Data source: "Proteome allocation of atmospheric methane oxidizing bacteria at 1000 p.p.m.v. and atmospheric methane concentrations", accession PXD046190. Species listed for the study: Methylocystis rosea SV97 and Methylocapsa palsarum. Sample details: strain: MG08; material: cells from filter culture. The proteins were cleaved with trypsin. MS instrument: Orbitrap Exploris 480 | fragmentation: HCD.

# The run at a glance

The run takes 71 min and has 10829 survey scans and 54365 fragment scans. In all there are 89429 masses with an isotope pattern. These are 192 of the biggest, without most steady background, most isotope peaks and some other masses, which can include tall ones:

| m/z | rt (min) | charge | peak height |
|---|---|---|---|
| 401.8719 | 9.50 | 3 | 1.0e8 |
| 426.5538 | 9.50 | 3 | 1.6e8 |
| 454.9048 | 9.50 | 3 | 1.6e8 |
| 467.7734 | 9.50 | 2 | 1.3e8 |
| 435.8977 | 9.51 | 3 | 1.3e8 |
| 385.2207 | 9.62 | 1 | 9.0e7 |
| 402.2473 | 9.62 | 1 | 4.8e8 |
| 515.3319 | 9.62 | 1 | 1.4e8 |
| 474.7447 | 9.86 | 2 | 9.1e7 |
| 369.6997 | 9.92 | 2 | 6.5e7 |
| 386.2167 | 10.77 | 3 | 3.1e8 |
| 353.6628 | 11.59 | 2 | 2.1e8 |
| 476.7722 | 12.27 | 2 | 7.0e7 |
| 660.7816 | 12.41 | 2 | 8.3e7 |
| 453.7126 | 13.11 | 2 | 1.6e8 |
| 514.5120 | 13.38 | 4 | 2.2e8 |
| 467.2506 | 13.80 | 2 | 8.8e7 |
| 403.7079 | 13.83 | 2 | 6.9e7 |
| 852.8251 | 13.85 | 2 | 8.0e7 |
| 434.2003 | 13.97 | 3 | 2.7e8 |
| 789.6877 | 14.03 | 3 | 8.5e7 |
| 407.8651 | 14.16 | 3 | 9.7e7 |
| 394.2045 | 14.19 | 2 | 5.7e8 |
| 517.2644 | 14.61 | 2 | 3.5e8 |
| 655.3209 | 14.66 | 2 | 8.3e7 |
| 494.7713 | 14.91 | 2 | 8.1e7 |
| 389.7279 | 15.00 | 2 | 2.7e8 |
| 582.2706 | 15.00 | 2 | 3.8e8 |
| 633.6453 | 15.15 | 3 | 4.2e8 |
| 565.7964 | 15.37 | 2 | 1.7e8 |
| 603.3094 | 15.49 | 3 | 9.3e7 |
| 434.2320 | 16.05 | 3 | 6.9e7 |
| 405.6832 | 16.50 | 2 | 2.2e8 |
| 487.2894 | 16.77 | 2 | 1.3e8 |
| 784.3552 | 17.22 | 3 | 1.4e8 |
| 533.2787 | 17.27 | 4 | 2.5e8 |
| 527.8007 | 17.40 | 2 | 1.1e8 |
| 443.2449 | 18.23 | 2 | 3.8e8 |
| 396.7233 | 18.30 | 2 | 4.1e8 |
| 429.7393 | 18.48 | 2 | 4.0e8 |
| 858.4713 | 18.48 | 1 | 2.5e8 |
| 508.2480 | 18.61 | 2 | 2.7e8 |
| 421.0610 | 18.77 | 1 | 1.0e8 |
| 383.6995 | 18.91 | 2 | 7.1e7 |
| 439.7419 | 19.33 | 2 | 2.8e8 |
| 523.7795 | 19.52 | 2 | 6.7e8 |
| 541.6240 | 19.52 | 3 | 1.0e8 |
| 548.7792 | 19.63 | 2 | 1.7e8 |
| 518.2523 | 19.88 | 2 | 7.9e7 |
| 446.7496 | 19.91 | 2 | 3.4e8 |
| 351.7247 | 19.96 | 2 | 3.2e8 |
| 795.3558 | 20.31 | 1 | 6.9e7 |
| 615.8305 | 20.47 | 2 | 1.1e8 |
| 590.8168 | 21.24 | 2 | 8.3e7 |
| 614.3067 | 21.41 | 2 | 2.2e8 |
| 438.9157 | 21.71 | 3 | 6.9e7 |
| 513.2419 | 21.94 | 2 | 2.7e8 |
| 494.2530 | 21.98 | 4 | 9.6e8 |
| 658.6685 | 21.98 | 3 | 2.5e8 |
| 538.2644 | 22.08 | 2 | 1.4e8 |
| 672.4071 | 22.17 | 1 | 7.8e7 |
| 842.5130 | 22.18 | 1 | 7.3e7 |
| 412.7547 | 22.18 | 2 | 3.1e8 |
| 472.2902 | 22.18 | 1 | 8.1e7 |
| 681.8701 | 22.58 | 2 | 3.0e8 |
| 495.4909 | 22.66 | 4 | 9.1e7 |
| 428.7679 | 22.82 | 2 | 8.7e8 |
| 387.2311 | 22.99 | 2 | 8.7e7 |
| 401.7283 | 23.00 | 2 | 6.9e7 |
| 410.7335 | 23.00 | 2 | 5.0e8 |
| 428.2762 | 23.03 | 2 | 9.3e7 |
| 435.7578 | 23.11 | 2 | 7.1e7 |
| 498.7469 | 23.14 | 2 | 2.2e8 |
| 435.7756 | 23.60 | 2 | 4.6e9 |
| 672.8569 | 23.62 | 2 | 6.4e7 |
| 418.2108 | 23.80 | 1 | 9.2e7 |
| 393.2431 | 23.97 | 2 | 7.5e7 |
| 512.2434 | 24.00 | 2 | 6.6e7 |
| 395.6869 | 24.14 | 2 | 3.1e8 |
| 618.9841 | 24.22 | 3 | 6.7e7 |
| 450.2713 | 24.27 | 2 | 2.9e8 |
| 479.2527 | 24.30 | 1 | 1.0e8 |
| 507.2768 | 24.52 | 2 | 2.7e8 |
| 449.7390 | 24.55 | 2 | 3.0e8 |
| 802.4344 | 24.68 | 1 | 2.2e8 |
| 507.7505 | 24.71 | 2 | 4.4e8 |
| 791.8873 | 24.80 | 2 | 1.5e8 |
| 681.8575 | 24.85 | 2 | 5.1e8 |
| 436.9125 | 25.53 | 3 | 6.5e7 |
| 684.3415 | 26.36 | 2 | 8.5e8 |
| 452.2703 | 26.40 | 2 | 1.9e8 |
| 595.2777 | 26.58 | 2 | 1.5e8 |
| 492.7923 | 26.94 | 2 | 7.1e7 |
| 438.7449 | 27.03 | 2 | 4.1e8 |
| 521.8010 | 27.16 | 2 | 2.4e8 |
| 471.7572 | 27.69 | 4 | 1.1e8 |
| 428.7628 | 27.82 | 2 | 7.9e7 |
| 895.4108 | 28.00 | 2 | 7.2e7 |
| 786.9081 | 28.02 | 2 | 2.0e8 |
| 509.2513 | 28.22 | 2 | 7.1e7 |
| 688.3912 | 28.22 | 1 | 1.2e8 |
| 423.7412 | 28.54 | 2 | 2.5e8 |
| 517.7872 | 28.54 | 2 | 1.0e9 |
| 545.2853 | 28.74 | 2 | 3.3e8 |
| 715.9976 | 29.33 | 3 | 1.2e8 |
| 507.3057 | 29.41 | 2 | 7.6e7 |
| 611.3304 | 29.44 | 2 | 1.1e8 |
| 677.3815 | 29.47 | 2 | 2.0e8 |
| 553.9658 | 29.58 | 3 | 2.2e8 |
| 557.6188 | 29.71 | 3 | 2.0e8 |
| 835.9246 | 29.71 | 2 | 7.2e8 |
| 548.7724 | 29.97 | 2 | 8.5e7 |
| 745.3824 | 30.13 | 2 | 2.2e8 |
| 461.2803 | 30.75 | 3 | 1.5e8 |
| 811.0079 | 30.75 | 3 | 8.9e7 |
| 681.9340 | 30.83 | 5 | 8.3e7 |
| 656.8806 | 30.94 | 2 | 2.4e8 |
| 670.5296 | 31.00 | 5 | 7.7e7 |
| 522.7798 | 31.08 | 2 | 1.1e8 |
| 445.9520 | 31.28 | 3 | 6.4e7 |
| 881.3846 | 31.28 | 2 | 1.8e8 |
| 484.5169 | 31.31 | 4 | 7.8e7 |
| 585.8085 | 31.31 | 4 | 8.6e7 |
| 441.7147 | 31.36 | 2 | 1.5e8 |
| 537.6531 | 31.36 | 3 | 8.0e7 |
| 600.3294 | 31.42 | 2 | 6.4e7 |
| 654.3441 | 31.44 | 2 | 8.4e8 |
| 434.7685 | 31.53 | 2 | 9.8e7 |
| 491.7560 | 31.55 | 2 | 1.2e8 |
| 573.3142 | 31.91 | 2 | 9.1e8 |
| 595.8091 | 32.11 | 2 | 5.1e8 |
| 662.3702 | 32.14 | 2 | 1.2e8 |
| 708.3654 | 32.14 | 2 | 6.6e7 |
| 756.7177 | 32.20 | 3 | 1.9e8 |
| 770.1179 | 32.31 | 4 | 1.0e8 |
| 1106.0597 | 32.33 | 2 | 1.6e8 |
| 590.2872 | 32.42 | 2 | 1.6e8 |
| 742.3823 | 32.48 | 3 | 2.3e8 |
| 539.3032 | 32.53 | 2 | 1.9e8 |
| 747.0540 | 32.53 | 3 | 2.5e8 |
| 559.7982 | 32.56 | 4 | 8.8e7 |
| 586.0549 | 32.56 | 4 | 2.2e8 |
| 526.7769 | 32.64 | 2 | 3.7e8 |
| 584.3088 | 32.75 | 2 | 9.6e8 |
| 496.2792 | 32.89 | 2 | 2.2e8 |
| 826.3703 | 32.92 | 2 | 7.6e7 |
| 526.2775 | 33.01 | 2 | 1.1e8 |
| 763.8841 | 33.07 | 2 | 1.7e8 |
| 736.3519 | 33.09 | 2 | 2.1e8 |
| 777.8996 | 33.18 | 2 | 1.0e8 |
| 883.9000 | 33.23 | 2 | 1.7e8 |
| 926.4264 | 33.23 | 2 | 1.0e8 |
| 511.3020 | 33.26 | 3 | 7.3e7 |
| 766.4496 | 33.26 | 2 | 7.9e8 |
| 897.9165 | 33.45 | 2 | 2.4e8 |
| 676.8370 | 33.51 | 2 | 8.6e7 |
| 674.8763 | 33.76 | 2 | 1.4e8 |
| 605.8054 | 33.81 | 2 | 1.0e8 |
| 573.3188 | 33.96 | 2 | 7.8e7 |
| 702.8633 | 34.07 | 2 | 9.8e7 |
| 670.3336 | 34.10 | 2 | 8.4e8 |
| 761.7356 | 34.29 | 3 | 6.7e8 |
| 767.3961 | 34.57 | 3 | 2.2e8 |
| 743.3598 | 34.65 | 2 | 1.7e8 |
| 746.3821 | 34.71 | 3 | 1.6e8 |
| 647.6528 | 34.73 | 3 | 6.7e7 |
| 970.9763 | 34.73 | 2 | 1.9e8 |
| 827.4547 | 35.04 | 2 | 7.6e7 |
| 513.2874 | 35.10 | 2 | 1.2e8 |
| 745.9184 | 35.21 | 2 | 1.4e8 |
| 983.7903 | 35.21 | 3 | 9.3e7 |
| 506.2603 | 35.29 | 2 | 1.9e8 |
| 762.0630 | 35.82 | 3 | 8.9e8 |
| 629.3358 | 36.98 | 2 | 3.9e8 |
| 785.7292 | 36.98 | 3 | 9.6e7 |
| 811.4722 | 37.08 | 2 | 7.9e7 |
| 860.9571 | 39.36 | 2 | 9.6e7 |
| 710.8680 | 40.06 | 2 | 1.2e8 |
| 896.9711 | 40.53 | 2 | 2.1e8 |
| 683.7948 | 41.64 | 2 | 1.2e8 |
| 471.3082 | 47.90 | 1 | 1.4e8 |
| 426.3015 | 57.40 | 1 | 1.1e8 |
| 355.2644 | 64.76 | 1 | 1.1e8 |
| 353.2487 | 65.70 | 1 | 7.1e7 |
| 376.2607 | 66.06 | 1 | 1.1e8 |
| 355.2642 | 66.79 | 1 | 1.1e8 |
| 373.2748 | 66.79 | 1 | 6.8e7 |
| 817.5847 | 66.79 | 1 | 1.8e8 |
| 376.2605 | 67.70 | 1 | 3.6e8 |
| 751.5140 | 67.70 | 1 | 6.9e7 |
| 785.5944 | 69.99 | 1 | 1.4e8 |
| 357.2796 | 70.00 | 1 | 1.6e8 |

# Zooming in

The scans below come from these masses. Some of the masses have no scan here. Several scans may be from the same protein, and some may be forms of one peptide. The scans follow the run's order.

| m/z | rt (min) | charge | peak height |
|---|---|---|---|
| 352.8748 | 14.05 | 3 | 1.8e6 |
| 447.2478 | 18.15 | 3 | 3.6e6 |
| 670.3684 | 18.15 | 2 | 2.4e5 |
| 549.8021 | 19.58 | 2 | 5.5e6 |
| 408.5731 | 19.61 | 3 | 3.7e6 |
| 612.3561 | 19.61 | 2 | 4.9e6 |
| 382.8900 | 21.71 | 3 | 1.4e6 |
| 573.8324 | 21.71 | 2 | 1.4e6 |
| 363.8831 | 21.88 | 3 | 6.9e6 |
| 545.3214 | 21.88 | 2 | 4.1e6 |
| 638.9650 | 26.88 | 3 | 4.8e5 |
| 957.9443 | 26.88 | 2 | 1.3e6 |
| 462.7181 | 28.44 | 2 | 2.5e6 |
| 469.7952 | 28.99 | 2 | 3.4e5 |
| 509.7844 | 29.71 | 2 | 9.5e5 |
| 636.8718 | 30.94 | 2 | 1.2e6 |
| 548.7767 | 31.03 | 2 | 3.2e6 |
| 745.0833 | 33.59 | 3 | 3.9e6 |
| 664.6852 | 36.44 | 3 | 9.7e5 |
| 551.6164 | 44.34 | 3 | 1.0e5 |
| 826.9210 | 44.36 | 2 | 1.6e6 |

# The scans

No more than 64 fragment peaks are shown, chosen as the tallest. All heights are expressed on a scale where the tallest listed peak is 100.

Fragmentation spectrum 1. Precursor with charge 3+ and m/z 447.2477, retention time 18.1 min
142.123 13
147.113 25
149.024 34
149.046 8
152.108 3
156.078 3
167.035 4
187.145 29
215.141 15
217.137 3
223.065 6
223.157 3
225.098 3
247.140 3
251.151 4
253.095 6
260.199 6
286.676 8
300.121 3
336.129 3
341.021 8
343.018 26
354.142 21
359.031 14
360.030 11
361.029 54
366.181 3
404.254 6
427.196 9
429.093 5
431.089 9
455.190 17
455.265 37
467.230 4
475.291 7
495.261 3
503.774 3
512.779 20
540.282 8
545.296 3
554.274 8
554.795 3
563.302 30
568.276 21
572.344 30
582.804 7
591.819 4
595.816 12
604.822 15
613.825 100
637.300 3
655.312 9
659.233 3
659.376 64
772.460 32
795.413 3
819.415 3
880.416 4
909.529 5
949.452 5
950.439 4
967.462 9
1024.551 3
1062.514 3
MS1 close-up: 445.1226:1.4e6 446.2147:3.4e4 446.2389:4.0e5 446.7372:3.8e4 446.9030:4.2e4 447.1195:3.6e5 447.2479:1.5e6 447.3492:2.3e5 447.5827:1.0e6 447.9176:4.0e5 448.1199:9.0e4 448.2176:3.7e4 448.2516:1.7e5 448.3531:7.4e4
Labelled peaks:
m/z 147.113: y1
m/z 187.145: a2
m/z 215.141: b2
m/z 223.157: HI-CO internal
m/z 225.098: DH-CO internal
m/z 251.151: HI internal
m/z 253.095: DH internal
m/z 260.199: y2
m/z 286.676: y6++
m/z 354.142: TDH internal
m/z 366.181: DHI internal
m/z 404.254: y4
m/z 455.190: TTDH internal
m/z 455.265: y9++
m/z 467.230: TDHI internal
m/z 475.291: y5
m/z 503.774: y10-H2O++
m/z 512.779: y10++
m/z 540.282: a5
m/z 554.795: y11-NH3++
m/z 563.302: y11++
m/z 568.276: b5
m/z 572.344: y6
m/z 604.822: y12-H2O++
m/z 613.825: y12++
m/z 659.376: y7
m/z 772.460: y8
m/z 909.529: y9
m/z 1024.551: y10
Leading candidate: ITTDHISPAGSIK (high, 99%)

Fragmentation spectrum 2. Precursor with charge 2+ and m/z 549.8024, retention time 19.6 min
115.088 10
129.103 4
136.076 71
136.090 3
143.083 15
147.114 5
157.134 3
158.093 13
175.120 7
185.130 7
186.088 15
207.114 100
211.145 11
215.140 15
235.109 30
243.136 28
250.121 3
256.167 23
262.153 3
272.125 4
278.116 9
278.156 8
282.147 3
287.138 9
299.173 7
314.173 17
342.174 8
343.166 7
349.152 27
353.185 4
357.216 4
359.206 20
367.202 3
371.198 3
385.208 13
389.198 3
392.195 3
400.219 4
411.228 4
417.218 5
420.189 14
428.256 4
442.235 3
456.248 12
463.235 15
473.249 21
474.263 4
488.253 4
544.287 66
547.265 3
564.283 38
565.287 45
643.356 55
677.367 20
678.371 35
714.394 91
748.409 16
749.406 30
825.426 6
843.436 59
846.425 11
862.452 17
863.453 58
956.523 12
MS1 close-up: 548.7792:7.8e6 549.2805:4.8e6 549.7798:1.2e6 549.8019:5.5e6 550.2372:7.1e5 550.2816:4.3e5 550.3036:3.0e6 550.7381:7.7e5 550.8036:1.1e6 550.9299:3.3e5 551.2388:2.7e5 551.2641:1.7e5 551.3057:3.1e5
Labelled peaks:
m/z 115.088: a2
m/z 143.083: b2
m/z 158.093: y1-NH3
m/z 175.120: y1
m/z 256.167: b3
m/z 262.153: y2
m/z 314.173: ALE internal
m/z 357.216: a4
m/z 359.206: y3
m/z 367.202: b4-H2O
m/z 385.208: b4
m/z 428.256: a5
m/z 456.248: b5
m/z 473.249: y4
m/z 544.287: y5
m/z 643.356: y6
m/z 714.394: y7
m/z 825.426: y8-H2O
m/z 843.436: y8
m/z 956.523: y9
Leading candidate: AALEAVANPSR (high, 99%)

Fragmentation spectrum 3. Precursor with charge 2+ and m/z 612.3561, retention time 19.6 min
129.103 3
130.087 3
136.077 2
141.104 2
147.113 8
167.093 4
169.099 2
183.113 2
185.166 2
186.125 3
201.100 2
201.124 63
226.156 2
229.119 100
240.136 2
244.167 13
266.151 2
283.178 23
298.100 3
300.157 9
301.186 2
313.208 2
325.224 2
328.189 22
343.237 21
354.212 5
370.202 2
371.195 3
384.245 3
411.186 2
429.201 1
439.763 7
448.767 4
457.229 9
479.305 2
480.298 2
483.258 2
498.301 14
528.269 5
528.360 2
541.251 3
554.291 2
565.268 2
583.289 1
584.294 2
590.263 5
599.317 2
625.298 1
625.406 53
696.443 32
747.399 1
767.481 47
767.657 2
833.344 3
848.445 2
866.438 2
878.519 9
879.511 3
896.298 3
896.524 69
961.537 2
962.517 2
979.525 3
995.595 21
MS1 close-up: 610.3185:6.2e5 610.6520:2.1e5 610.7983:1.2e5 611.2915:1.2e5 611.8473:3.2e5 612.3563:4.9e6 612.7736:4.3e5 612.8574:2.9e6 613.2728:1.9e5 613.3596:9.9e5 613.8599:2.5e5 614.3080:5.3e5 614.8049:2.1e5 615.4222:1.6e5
Labelled peaks:
m/z 129.103: y1-H2O
m/z 130.087: y1-NH3
m/z 141.104: AP-CO internal
m/z 147.113: y1
m/z 169.099: AP internal
m/z 201.124: a2
m/z 229.119: b2
m/z 283.178: PK[Carbamidomethyl] internal
m/z 328.189: b3
m/z 384.245: y7++
m/z 439.763: y8-H2O++
m/z 448.767: y8++
m/z 457.229: b4
m/z 498.301: y9++
m/z 767.481: y7
m/z 878.519: y8-H2O
m/z 896.524: y8
m/z 995.595: y9
Leading candidate: DLVEGAPK[Carbamidomethyl]PIK (very low, 20%) / DLVEAGPK[Carbamidomethyl]PIK (very low, 15%)
These differ by one swap of neighbours.

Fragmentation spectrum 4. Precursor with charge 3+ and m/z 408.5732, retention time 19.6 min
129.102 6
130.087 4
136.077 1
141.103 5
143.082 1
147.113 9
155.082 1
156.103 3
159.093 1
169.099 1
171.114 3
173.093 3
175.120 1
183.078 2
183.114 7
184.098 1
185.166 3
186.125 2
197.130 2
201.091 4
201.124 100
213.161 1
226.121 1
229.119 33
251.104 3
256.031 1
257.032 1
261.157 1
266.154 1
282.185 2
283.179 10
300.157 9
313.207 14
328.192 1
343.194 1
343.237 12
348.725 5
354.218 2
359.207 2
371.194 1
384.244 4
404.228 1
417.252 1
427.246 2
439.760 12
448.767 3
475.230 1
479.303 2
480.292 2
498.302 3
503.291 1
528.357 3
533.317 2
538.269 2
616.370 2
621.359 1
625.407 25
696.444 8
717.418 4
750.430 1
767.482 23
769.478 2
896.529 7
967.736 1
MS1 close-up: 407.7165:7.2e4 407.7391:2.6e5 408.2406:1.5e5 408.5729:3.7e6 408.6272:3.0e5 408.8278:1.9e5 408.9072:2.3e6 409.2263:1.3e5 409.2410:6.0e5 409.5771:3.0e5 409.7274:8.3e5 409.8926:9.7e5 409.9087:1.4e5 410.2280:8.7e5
Labelled peaks:
m/z 129.102: y1-H2O
m/z 130.087: y1-NH3
m/z 141.103: AP-CO internal
m/z 147.113: y1
m/z 169.099: AP internal
m/z 185.166: LV-CO internal
m/z 201.124: a2
m/z 213.161: LV internal
m/z 226.121: GAP internal
m/z 229.119: b2
m/z 283.179: PK[Carbamidomethyl] internal
m/z 328.192: b3
m/z 354.218: APK[Carbamidomethyl] internal
m/z 384.244: y7++
m/z 439.760: y8-H2O++
m/z 448.767: y8++
m/z 498.302: y9++
m/z 767.482: y7
m/z 896.529: y8
Leading candidate: DLVEGAPK[Carbamidomethyl]PIK (very low, 30%) / DLVEAGPK[Carbamidomethyl]PIK (very low, 5%)
These differ by one swap of neighbours.

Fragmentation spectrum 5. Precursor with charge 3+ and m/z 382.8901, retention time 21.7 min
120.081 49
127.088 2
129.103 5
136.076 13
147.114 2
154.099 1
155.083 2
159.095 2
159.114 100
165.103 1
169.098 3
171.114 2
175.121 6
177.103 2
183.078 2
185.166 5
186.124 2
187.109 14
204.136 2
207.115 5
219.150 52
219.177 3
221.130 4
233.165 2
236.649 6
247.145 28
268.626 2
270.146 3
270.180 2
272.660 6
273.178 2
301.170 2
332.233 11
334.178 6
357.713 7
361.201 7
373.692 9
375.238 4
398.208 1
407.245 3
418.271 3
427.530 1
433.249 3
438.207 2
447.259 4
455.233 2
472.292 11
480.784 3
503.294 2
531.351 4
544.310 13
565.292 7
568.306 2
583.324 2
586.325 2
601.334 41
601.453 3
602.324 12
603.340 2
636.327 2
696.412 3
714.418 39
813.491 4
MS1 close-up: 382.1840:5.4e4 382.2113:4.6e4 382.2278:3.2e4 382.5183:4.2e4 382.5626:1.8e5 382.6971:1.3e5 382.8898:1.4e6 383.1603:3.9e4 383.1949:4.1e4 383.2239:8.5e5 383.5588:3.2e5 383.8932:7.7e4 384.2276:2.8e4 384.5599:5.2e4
Labelled peaks:
m/z 120.081: immonium F
m/z 127.088: GP-CO internal
m/z 129.103: y1-H2O
m/z 147.114: y1
m/z 155.083: GP internal
m/z 159.114: a2
m/z 169.098: b2-H2O
m/z 171.114: IG internal
m/z 187.109: b2
m/z 219.150: VF-CO internal
m/z 247.145: VF internal
m/z 272.660: y4++
m/z 301.170: y5++
m/z 332.233: y2
m/z 334.178: b3
m/z 357.713: y6++
m/z 398.208: PDK[Carbamidomethyl] internal
m/z 407.245: y7++
m/z 433.249: b4
m/z 447.259: y3
m/z 480.784: y8++
m/z 544.310: y4
m/z 583.324: y5-H2O
m/z 601.334: y5
m/z 696.412: y6-H2O
m/z 714.418: y6
m/z 813.491: y7
Leading candidate: SVFVIGPDK[Carbamidomethyl]K (medium, 65%) / SVFVIGPDKK[Carbamidomethyl] (very low, 5%)
The doubt is over which residue is modified.

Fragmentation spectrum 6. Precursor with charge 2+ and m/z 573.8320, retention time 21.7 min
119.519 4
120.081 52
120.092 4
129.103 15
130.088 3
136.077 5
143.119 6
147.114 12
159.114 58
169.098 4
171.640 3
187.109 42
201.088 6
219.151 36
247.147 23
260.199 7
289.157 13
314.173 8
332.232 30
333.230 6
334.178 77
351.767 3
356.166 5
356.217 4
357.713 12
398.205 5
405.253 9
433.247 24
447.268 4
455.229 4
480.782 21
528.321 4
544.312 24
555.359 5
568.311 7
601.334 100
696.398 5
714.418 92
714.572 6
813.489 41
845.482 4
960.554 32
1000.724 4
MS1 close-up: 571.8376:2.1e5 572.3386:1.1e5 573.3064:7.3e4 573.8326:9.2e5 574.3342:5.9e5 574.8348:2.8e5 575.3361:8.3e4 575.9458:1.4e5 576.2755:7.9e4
Labelled peaks:
m/z 120.081: immonium F
m/z 129.103: y1-H2O
m/z 130.088: y1-NH3
m/z 147.114: y1
m/z 159.114: a2
m/z 169.098: b2-H2O
m/z 187.109: b2
m/z 219.151: VF-CO internal
m/z 247.147: VF internal
m/z 332.232: y2
m/z 334.178: b3
m/z 357.713: y6++
m/z 398.205: PDK[Carbamidomethyl] internal
m/z 405.253: a4
m/z 433.247: b4
m/z 455.229: GPDK[Carbamidomethyl] internal
m/z 480.782: y8++
m/z 528.321: b5-H2O
m/z 544.312: y4
m/z 601.334: y5
m/z 714.418: y6
m/z 813.489: y7
m/z 960.554: y8
Leading candidate: SVFVIGPDK[Carbamidomethyl]K (medium, 75%)

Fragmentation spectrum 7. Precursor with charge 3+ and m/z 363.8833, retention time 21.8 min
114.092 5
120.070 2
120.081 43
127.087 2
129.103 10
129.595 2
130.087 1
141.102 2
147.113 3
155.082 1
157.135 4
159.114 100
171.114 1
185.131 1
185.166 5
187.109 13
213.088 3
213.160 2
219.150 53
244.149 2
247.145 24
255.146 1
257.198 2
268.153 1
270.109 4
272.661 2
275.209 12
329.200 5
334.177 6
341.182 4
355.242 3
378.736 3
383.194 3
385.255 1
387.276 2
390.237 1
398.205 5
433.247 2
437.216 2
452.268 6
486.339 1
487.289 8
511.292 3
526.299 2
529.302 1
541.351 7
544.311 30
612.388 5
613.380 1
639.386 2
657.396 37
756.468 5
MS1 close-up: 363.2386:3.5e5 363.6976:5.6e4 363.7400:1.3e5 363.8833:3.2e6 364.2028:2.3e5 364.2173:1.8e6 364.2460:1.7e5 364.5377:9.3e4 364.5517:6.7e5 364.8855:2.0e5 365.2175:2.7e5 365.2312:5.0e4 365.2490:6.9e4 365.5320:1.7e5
Labelled peaks:
m/z 120.081: immonium F
m/z 127.087: GP-CO internal
m/z 129.103: y1-H2O
m/z 129.595: y2-NH3++
m/z 130.087: y1-NH3
m/z 147.113: y1
m/z 155.082: GP internal
m/z 159.114: a2
m/z 171.114: IG internal
m/z 185.166: VI-CO internal
m/z 187.109: b2
m/z 213.088: PD internal
m/z 213.160: VI internal
m/z 219.150: VF-CO internal
m/z 244.149: y4++
m/z 247.145: VF internal
m/z 257.198: y2-H2O
m/z 270.109: GPD internal
m/z 272.661: y5++
m/z 275.209: y2
m/z 329.200: y6++
m/z 334.177: b3
m/z 341.182: PDK internal
m/z 378.736: y7++
m/z 383.194: IGPD internal
m/z 390.237: y3
m/z 398.205: GPDK internal
m/z 433.247: b4
m/z 452.268: y8++
m/z 487.289: y4
m/z 526.299: y5-H2O
m/z 544.311: y5
m/z 639.386: y6-H2O
m/z 657.396: y6
m/z 756.468: y7
Leading candidate: SVFVIGPDKK (high, 99%)

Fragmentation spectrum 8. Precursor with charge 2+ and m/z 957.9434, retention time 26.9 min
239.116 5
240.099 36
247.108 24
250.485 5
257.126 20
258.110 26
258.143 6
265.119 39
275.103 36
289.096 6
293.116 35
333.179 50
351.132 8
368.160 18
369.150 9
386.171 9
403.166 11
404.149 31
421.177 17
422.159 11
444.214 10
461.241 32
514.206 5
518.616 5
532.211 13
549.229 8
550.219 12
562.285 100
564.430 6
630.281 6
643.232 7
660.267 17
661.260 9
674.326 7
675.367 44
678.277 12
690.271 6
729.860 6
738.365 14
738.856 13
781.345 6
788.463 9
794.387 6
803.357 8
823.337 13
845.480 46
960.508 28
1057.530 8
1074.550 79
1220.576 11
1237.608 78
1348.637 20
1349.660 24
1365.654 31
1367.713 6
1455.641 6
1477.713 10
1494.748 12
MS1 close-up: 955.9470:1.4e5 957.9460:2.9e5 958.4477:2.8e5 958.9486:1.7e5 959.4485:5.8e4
Labelled peaks:
m/z 240.099: EQ-H2O internal
m/z 257.126: QQ internal
m/z 258.110: EQ internal
m/z 258.143: y2-H2O
m/z 265.119: a2
m/z 275.103: b2-H2O
m/z 293.116: b2
m/z 333.179: y3
m/z 368.160: EQQ-H2O internal
m/z 386.171: EQQ internal
m/z 403.166: YEQ-H2O internal
m/z 404.149: b3-H2O
m/z 421.177: YEQ internal
m/z 422.159: b3
m/z 444.214: y4-NH3
m/z 461.241: y4
m/z 532.211: b4-H2O
m/z 550.219: b4
m/z 562.285: y5
m/z 660.267: b5-H2O
m/z 675.367: y6
m/z 678.277: b5
m/z 738.365: y13-H2O++
m/z 738.856: y13-NH3++
m/z 788.463: y7
m/z 823.337: b6-H2O
m/z 845.480: y8
m/z 960.508: y9
m/z 1057.530: y10-NH3
m/z 1074.550: y10
m/z 1220.576: y11-NH3
m/z 1237.608: y11
m/z 1348.637: y12-NH3
Leading candidate: EYEQQYNDGLITQGEK (high, 99%)

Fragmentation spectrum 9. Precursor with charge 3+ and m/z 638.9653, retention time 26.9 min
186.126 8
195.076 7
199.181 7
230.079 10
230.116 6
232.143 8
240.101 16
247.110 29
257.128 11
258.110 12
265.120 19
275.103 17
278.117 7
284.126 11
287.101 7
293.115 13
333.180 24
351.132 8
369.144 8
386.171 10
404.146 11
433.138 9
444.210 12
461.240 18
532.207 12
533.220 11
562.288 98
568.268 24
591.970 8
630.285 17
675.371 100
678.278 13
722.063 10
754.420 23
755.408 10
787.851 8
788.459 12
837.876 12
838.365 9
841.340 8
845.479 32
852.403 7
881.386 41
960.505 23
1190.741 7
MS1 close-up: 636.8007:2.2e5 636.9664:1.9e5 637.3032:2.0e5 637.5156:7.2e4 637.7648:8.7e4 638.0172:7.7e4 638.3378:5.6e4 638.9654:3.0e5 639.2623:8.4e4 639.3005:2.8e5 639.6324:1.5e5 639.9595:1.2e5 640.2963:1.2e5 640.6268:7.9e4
The same neutral mass as scan 8, in a different charge state and at about the same time. Recurring here: that scan's b5, y3, y4, y5, y6, y7, y8 and y9.
Labelled peaks:
m/z 230.079: ND internal
m/z 230.116: TQ internal
m/z 240.101: EQ-H2O internal
m/z 257.128: QQ internal
m/z 258.110: EQ internal
m/z 265.120: a2
m/z 275.103: b2-H2O
m/z 278.117: YN internal
m/z 287.101: NDG internal
m/z 293.115: b2
m/z 333.180: y3
m/z 386.171: EQQ internal
m/z 404.146: b3-H2O
m/z 444.210: y4-NH3
m/z 461.240: y4
m/z 532.207: b4-H2O
m/z 562.288: y5
m/z 675.371: y6
m/z 678.278: b5
m/z 788.459: y7
m/z 841.340: b6
m/z 845.479: y8
m/z 960.505: y9
Leading candidate: EYEQQYNDGLITQGEK (high, 99%)

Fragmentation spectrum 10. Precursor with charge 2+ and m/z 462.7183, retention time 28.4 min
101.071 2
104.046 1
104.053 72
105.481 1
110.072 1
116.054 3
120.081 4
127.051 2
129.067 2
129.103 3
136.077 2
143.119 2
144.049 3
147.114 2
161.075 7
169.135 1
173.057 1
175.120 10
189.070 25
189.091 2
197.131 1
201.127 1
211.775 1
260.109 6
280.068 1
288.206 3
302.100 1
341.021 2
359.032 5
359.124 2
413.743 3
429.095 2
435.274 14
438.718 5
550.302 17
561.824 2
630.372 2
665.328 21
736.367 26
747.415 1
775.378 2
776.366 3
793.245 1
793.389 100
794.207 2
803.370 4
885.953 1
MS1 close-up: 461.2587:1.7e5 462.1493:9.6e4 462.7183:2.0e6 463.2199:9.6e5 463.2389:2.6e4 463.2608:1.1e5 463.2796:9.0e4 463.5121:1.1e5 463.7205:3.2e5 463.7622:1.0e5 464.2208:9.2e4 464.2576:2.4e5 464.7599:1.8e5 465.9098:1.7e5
Labelled peaks:
m/z 101.071: GA-CO internal
m/z 104.053: immonium M
m/z 120.081: immonium F
m/z 129.067: GA internal
m/z 161.075: a2
m/z 175.120: y1
m/z 189.070: b2
m/z 260.109: b3
m/z 288.206: y2
m/z 302.100: ADD internal
m/z 359.124: GADD internal
m/z 435.274: y3
m/z 550.302: y4
m/z 665.328: y5
m/z 736.367: y6
m/z 775.378: y7-H2O
m/z 776.366: y7-NH3
m/z 793.389: y7
Leading candidate: MGADDFIR (high, 99%)

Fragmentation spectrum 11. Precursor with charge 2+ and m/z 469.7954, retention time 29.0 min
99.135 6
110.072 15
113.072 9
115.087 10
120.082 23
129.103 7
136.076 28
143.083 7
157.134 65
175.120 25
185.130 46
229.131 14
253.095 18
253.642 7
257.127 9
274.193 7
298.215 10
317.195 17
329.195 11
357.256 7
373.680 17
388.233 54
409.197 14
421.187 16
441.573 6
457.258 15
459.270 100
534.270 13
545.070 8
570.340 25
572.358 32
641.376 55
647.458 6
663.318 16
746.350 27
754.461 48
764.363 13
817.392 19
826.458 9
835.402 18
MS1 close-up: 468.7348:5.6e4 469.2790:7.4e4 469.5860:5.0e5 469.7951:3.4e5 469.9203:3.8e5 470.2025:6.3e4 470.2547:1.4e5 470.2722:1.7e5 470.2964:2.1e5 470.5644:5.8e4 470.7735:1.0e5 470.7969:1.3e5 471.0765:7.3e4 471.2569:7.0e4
Labelled peaks:
m/z 157.134: a2
m/z 175.120: y1
m/z 185.130: b2
m/z 229.131: y4++
m/z 298.215: b3
m/z 329.195: y3
m/z 457.258: y4
m/z 570.340: y5
m/z 641.376: y6
m/z 754.461: y7
Leading candidate: ALLALQGPR (high, 99%)

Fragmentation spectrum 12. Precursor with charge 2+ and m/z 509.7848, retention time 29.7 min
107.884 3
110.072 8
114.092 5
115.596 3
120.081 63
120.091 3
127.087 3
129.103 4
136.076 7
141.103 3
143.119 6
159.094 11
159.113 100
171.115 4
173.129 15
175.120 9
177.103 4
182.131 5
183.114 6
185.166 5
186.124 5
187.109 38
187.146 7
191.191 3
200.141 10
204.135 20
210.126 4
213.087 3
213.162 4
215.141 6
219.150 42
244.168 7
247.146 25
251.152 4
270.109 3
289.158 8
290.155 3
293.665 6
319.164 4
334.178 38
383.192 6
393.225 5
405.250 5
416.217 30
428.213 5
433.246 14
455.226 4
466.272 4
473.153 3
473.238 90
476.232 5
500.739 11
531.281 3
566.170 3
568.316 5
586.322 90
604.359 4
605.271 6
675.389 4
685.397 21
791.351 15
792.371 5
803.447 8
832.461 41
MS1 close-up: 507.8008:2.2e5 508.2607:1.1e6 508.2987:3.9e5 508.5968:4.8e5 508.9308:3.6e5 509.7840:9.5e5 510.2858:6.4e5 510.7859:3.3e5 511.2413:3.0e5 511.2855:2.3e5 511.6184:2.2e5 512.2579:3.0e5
Relative to scan 7, this peptide measures about 71.07 Da lighter. Shared peaks include that scan's b2, b3 and b4. Shifted by that mass: that scan's y2 to 204.135 (y1 here), y3 to 319.164 (y2 here), y4 to 416.217 (y3 here), y5 to 473.238 (y4 here), y6 to 586.322 (y5 here).
Labelled peaks:
m/z 120.081: immonium F
m/z 143.119: IG-CO internal
m/z 159.113: a2
m/z 171.115: IG internal
m/z 185.166: VI-CO internal
m/z 186.124: y1-H2O
m/z 187.109: b2
m/z 204.135: y1
m/z 213.087: PD internal
m/z 213.162: VI internal
m/z 219.150: VF-CO internal
m/z 247.146: VF internal
m/z 270.109: GPD internal
m/z 293.665: y5++
m/z 319.164: y2
m/z 334.178: b3
m/z 383.192: IGPD internal
m/z 405.250: a4
m/z 416.217: y3
m/z 433.246: b4
m/z 455.226: y4-H2O
m/z 466.272: y8++
m/z 473.238: y4
m/z 568.316: y5-H2O
m/z 586.322: y5
m/z 685.397: y6
m/z 832.461: y7
Leading candidate: SVFVIGPDK[Carbamidomethyl] (medium, 70%)

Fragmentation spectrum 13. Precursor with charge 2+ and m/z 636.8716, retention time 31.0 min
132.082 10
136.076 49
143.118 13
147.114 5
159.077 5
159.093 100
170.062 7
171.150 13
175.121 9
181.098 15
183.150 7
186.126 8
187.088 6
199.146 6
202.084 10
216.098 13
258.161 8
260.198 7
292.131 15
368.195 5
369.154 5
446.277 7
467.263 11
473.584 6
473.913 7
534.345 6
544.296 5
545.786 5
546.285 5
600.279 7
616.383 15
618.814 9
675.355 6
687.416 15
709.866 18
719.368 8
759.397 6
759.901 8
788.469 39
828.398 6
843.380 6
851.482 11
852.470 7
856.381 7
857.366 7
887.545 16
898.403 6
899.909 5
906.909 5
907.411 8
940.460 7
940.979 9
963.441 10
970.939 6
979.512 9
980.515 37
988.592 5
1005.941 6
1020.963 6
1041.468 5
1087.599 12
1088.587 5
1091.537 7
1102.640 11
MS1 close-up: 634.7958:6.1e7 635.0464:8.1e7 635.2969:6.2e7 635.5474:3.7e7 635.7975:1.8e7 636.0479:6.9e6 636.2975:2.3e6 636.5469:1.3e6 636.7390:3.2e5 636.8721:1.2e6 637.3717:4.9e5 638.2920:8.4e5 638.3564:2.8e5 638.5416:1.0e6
Labelled peaks:
m/z 143.118: a2
m/z 175.121: y1
m/z 368.195: b5-H2O
m/z 446.277: y4
m/z 467.263: b6-H2O
m/z 616.383: y6
m/z 687.416: y7
m/z 788.469: y8
m/z 887.545: y9
m/z 988.592: y10
m/z 1102.640: y12
Leading candidate: GLGGTVTAGIISAR (high, 99%)

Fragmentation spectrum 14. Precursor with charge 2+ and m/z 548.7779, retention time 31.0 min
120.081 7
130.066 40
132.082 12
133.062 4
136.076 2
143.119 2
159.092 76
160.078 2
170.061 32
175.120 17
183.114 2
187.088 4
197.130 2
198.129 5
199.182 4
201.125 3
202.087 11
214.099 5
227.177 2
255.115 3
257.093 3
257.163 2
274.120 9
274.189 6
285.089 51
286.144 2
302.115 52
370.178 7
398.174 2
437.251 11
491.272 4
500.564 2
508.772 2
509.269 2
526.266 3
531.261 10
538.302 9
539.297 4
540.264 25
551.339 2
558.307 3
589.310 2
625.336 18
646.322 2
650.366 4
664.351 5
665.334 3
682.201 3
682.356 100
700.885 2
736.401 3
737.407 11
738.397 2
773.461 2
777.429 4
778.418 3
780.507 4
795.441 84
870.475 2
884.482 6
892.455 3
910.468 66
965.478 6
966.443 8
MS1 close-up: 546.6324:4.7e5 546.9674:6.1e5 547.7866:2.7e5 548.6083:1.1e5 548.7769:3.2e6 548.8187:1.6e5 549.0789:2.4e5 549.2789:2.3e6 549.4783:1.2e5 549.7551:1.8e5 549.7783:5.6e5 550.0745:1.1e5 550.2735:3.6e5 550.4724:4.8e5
Labelled peaks:
m/z 136.076: immonium Y
m/z 159.092: immonium W
m/z 175.120: y1
m/z 257.163: y2-NH3
m/z 274.120: a2
m/z 274.189: y2
m/z 286.144: DIG internal
m/z 302.115: b2
m/z 437.251: y3
m/z 538.302: y4
m/z 540.264: prec-NH3++
m/z 625.336: y5
m/z 664.351: y6-H2O
m/z 665.334: y6-NH3
m/z 682.356: y6
m/z 777.429: y7-H2O
m/z 778.418: y7-NH3
m/z 795.441: y7
m/z 892.455: y8-H2O
m/z 910.468: y8
Leading candidate: WDIGSTYVR (high, 99%)

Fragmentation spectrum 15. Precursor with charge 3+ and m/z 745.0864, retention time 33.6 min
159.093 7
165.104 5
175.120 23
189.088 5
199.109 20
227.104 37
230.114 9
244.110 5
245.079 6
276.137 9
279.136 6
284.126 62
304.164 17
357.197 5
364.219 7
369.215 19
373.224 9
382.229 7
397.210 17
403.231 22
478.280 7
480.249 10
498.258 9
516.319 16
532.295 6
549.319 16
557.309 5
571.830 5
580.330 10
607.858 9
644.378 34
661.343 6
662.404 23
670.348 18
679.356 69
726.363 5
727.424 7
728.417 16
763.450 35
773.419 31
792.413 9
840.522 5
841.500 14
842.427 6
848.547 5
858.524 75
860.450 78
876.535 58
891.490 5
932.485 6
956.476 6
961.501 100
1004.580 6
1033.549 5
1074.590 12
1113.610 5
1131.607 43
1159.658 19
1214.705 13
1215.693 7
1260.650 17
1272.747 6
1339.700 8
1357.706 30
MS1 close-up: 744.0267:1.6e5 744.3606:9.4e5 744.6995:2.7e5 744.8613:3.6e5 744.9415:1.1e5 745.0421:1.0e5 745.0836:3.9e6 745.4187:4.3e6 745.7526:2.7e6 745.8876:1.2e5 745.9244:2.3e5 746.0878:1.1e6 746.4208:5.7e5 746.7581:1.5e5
Labelled peaks:
m/z 175.120: y1
m/z 189.088: TS internal
m/z 199.109: PE-CO internal
m/z 227.104: PE internal
m/z 284.126: PEG internal
m/z 304.164: y2
m/z 373.224: b7-H2O++
m/z 382.229: b7++
m/z 397.210: IPEG internal
m/z 403.231: y3
m/z 498.258: PEGLT internal
m/z 516.319: y4
m/z 580.330: b11++
m/z 644.378: y5
m/z 662.404: b6
m/z 670.348: y12-H2O++
m/z 679.356: y12++
m/z 763.450: b7
m/z 773.419: y6
m/z 858.524: b8-H2O
m/z 860.450: y7
m/z 876.535: b8
m/z 961.501: y8
m/z 1074.590: y9
m/z 1131.607: y10
m/z 1159.658: b11
m/z 1260.650: y11
m/z 1272.747: b12
m/z 1339.700: y12-H2O
m/z 1357.706: y12
Leading candidate: QLLHAVTIPEGLTSQ[Deamidated]QIVER (fairly high, 90%)

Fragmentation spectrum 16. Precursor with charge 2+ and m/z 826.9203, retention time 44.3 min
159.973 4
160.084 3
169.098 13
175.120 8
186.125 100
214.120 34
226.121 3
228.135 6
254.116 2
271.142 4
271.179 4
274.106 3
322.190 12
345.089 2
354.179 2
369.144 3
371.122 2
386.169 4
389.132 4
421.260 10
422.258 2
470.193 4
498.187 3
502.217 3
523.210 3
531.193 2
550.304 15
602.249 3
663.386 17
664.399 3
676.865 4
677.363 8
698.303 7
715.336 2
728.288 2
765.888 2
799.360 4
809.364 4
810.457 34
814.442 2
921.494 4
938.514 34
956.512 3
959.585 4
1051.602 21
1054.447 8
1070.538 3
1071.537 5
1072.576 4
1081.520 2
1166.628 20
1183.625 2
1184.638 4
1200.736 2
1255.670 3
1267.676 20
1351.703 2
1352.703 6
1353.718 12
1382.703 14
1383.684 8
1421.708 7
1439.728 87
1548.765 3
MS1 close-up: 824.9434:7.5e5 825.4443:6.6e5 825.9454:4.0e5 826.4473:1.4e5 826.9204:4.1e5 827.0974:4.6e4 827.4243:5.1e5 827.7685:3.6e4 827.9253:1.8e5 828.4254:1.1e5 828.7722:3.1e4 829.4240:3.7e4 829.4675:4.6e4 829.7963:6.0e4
Labelled peaks:
m/z 175.120: y1
m/z 186.125: a2
m/z 214.120: b2
m/z 254.116: b3-NH3
m/z 271.142: b3
m/z 274.106: GDT internal
m/z 322.190: y2
m/z 369.144: b4-NH3
m/z 386.169: b4
m/z 389.132: GDTD internal
m/z 421.260: y3
m/z 470.193: b5-NH3
m/z 550.304: y4
m/z 602.249: b6
m/z 663.386: y5
m/z 698.303: b7-NH3
m/z 715.336: b7
m/z 810.457: y6
m/z 921.494: y7-NH3
m/z 938.514: y7
m/z 1051.602: y8
m/z 1166.628: y9
m/z 1267.676: y10
m/z 1382.703: y11
m/z 1421.708: y12-H2O
m/z 1439.728: y12
Leading candidate: NVGDTDLQFLEVFR (high, 99%)

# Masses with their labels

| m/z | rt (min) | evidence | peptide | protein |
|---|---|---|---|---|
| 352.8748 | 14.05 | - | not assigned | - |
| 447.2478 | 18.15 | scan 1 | ITTDHISPAGSIK | Aconitate hydratase (A0A1I4BHE3) |
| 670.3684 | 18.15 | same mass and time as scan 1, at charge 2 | ITTDHISPAGSIK | Aconitate hydratase (A0A1I4BHE3) |
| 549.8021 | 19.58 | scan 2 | AALEAVANPSR | mltG |
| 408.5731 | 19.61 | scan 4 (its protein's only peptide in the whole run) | DLVEGAPK[Carbamidomethyl]PIK (only a guess) | rplL, if the peptide is right (rests on one peptide) |
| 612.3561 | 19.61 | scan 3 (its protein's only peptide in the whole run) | DLVEGAPK[Carbamidomethyl]PIK (only a guess) | rplL, if the peptide is right (rests on one peptide) |
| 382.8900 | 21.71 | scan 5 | SVFVIGPDK[Carbamidomethyl]K (uncertain) | Alkyl hydroperoxide reductase subunit AhpC (Peroxiredoxin) (A0A1I3ZMN5), if the peptide is right |
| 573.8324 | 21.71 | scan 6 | SVFVIGPDK[Carbamidomethyl]K (uncertain) | Alkyl hydroperoxide reductase subunit AhpC (Peroxiredoxin) (A0A1I3ZMN5), if the peptide is right |
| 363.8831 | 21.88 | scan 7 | SVFVIGPDKK | Alkyl hydroperoxide reductase subunit AhpC (Peroxiredoxin) (A0A1I3ZMN5) |
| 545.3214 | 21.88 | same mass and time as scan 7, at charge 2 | SVFVIGPDKK | Alkyl hydroperoxide reductase subunit AhpC (Peroxiredoxin) (A0A1I3ZMN5) |
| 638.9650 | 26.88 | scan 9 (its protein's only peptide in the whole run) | EYEQQYNDGLITQGEK | rpoC (rests on one peptide) |
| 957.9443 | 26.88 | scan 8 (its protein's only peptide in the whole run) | EYEQQYNDGLITQGEK | rpoC (rests on one peptide) |
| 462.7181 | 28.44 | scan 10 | MGADDFIR | Two-component system, OmpR family, response regulator ChvI (A0A1I3W1Y1) |
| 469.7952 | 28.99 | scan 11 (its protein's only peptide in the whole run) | ALLALQGPR | gcvT (rests on one peptide) |
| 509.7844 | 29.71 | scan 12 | SVFVIGPDK[Carbamidomethyl] (uncertain) | Alkyl hydroperoxide reductase subunit AhpC (Peroxiredoxin) (A0A1I3ZMN5), if the peptide is right |
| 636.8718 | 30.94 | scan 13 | GLGGTVTAGIISAR | Probable periplasmic serine endoprotease DegP-like (A0A1I3ZTX8) |
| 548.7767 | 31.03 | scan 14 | WDIGSTYVR | Aconitate hydratase (A0A1I4BHE3) |
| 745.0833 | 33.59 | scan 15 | QLLHAVTIPEGLTSQ[Deamidated]QIVER | mltG |
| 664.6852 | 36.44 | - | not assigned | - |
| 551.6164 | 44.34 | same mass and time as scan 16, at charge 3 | NVGDTDLQFLEVFR | Oxalate decarboxylase (A0A1I3W698) |
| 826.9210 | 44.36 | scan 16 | NVGDTDLQFLEVFR | Oxalate decarboxylase (A0A1I3W698) |

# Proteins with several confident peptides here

- Scans 1 and 14: 2 peptides of Aconitate hydratase (SAMN05444581_1159, A0A1I4BHE3). These scans cover residues 644-652 and 683-695 of its 909 residues.
- Scans 2 and 15: 2 peptides of Endolytic murein transglycosylase (mltG, A0A1I3WQN0). These scans cover residues 163-182 and 334-344 of its 609 residues.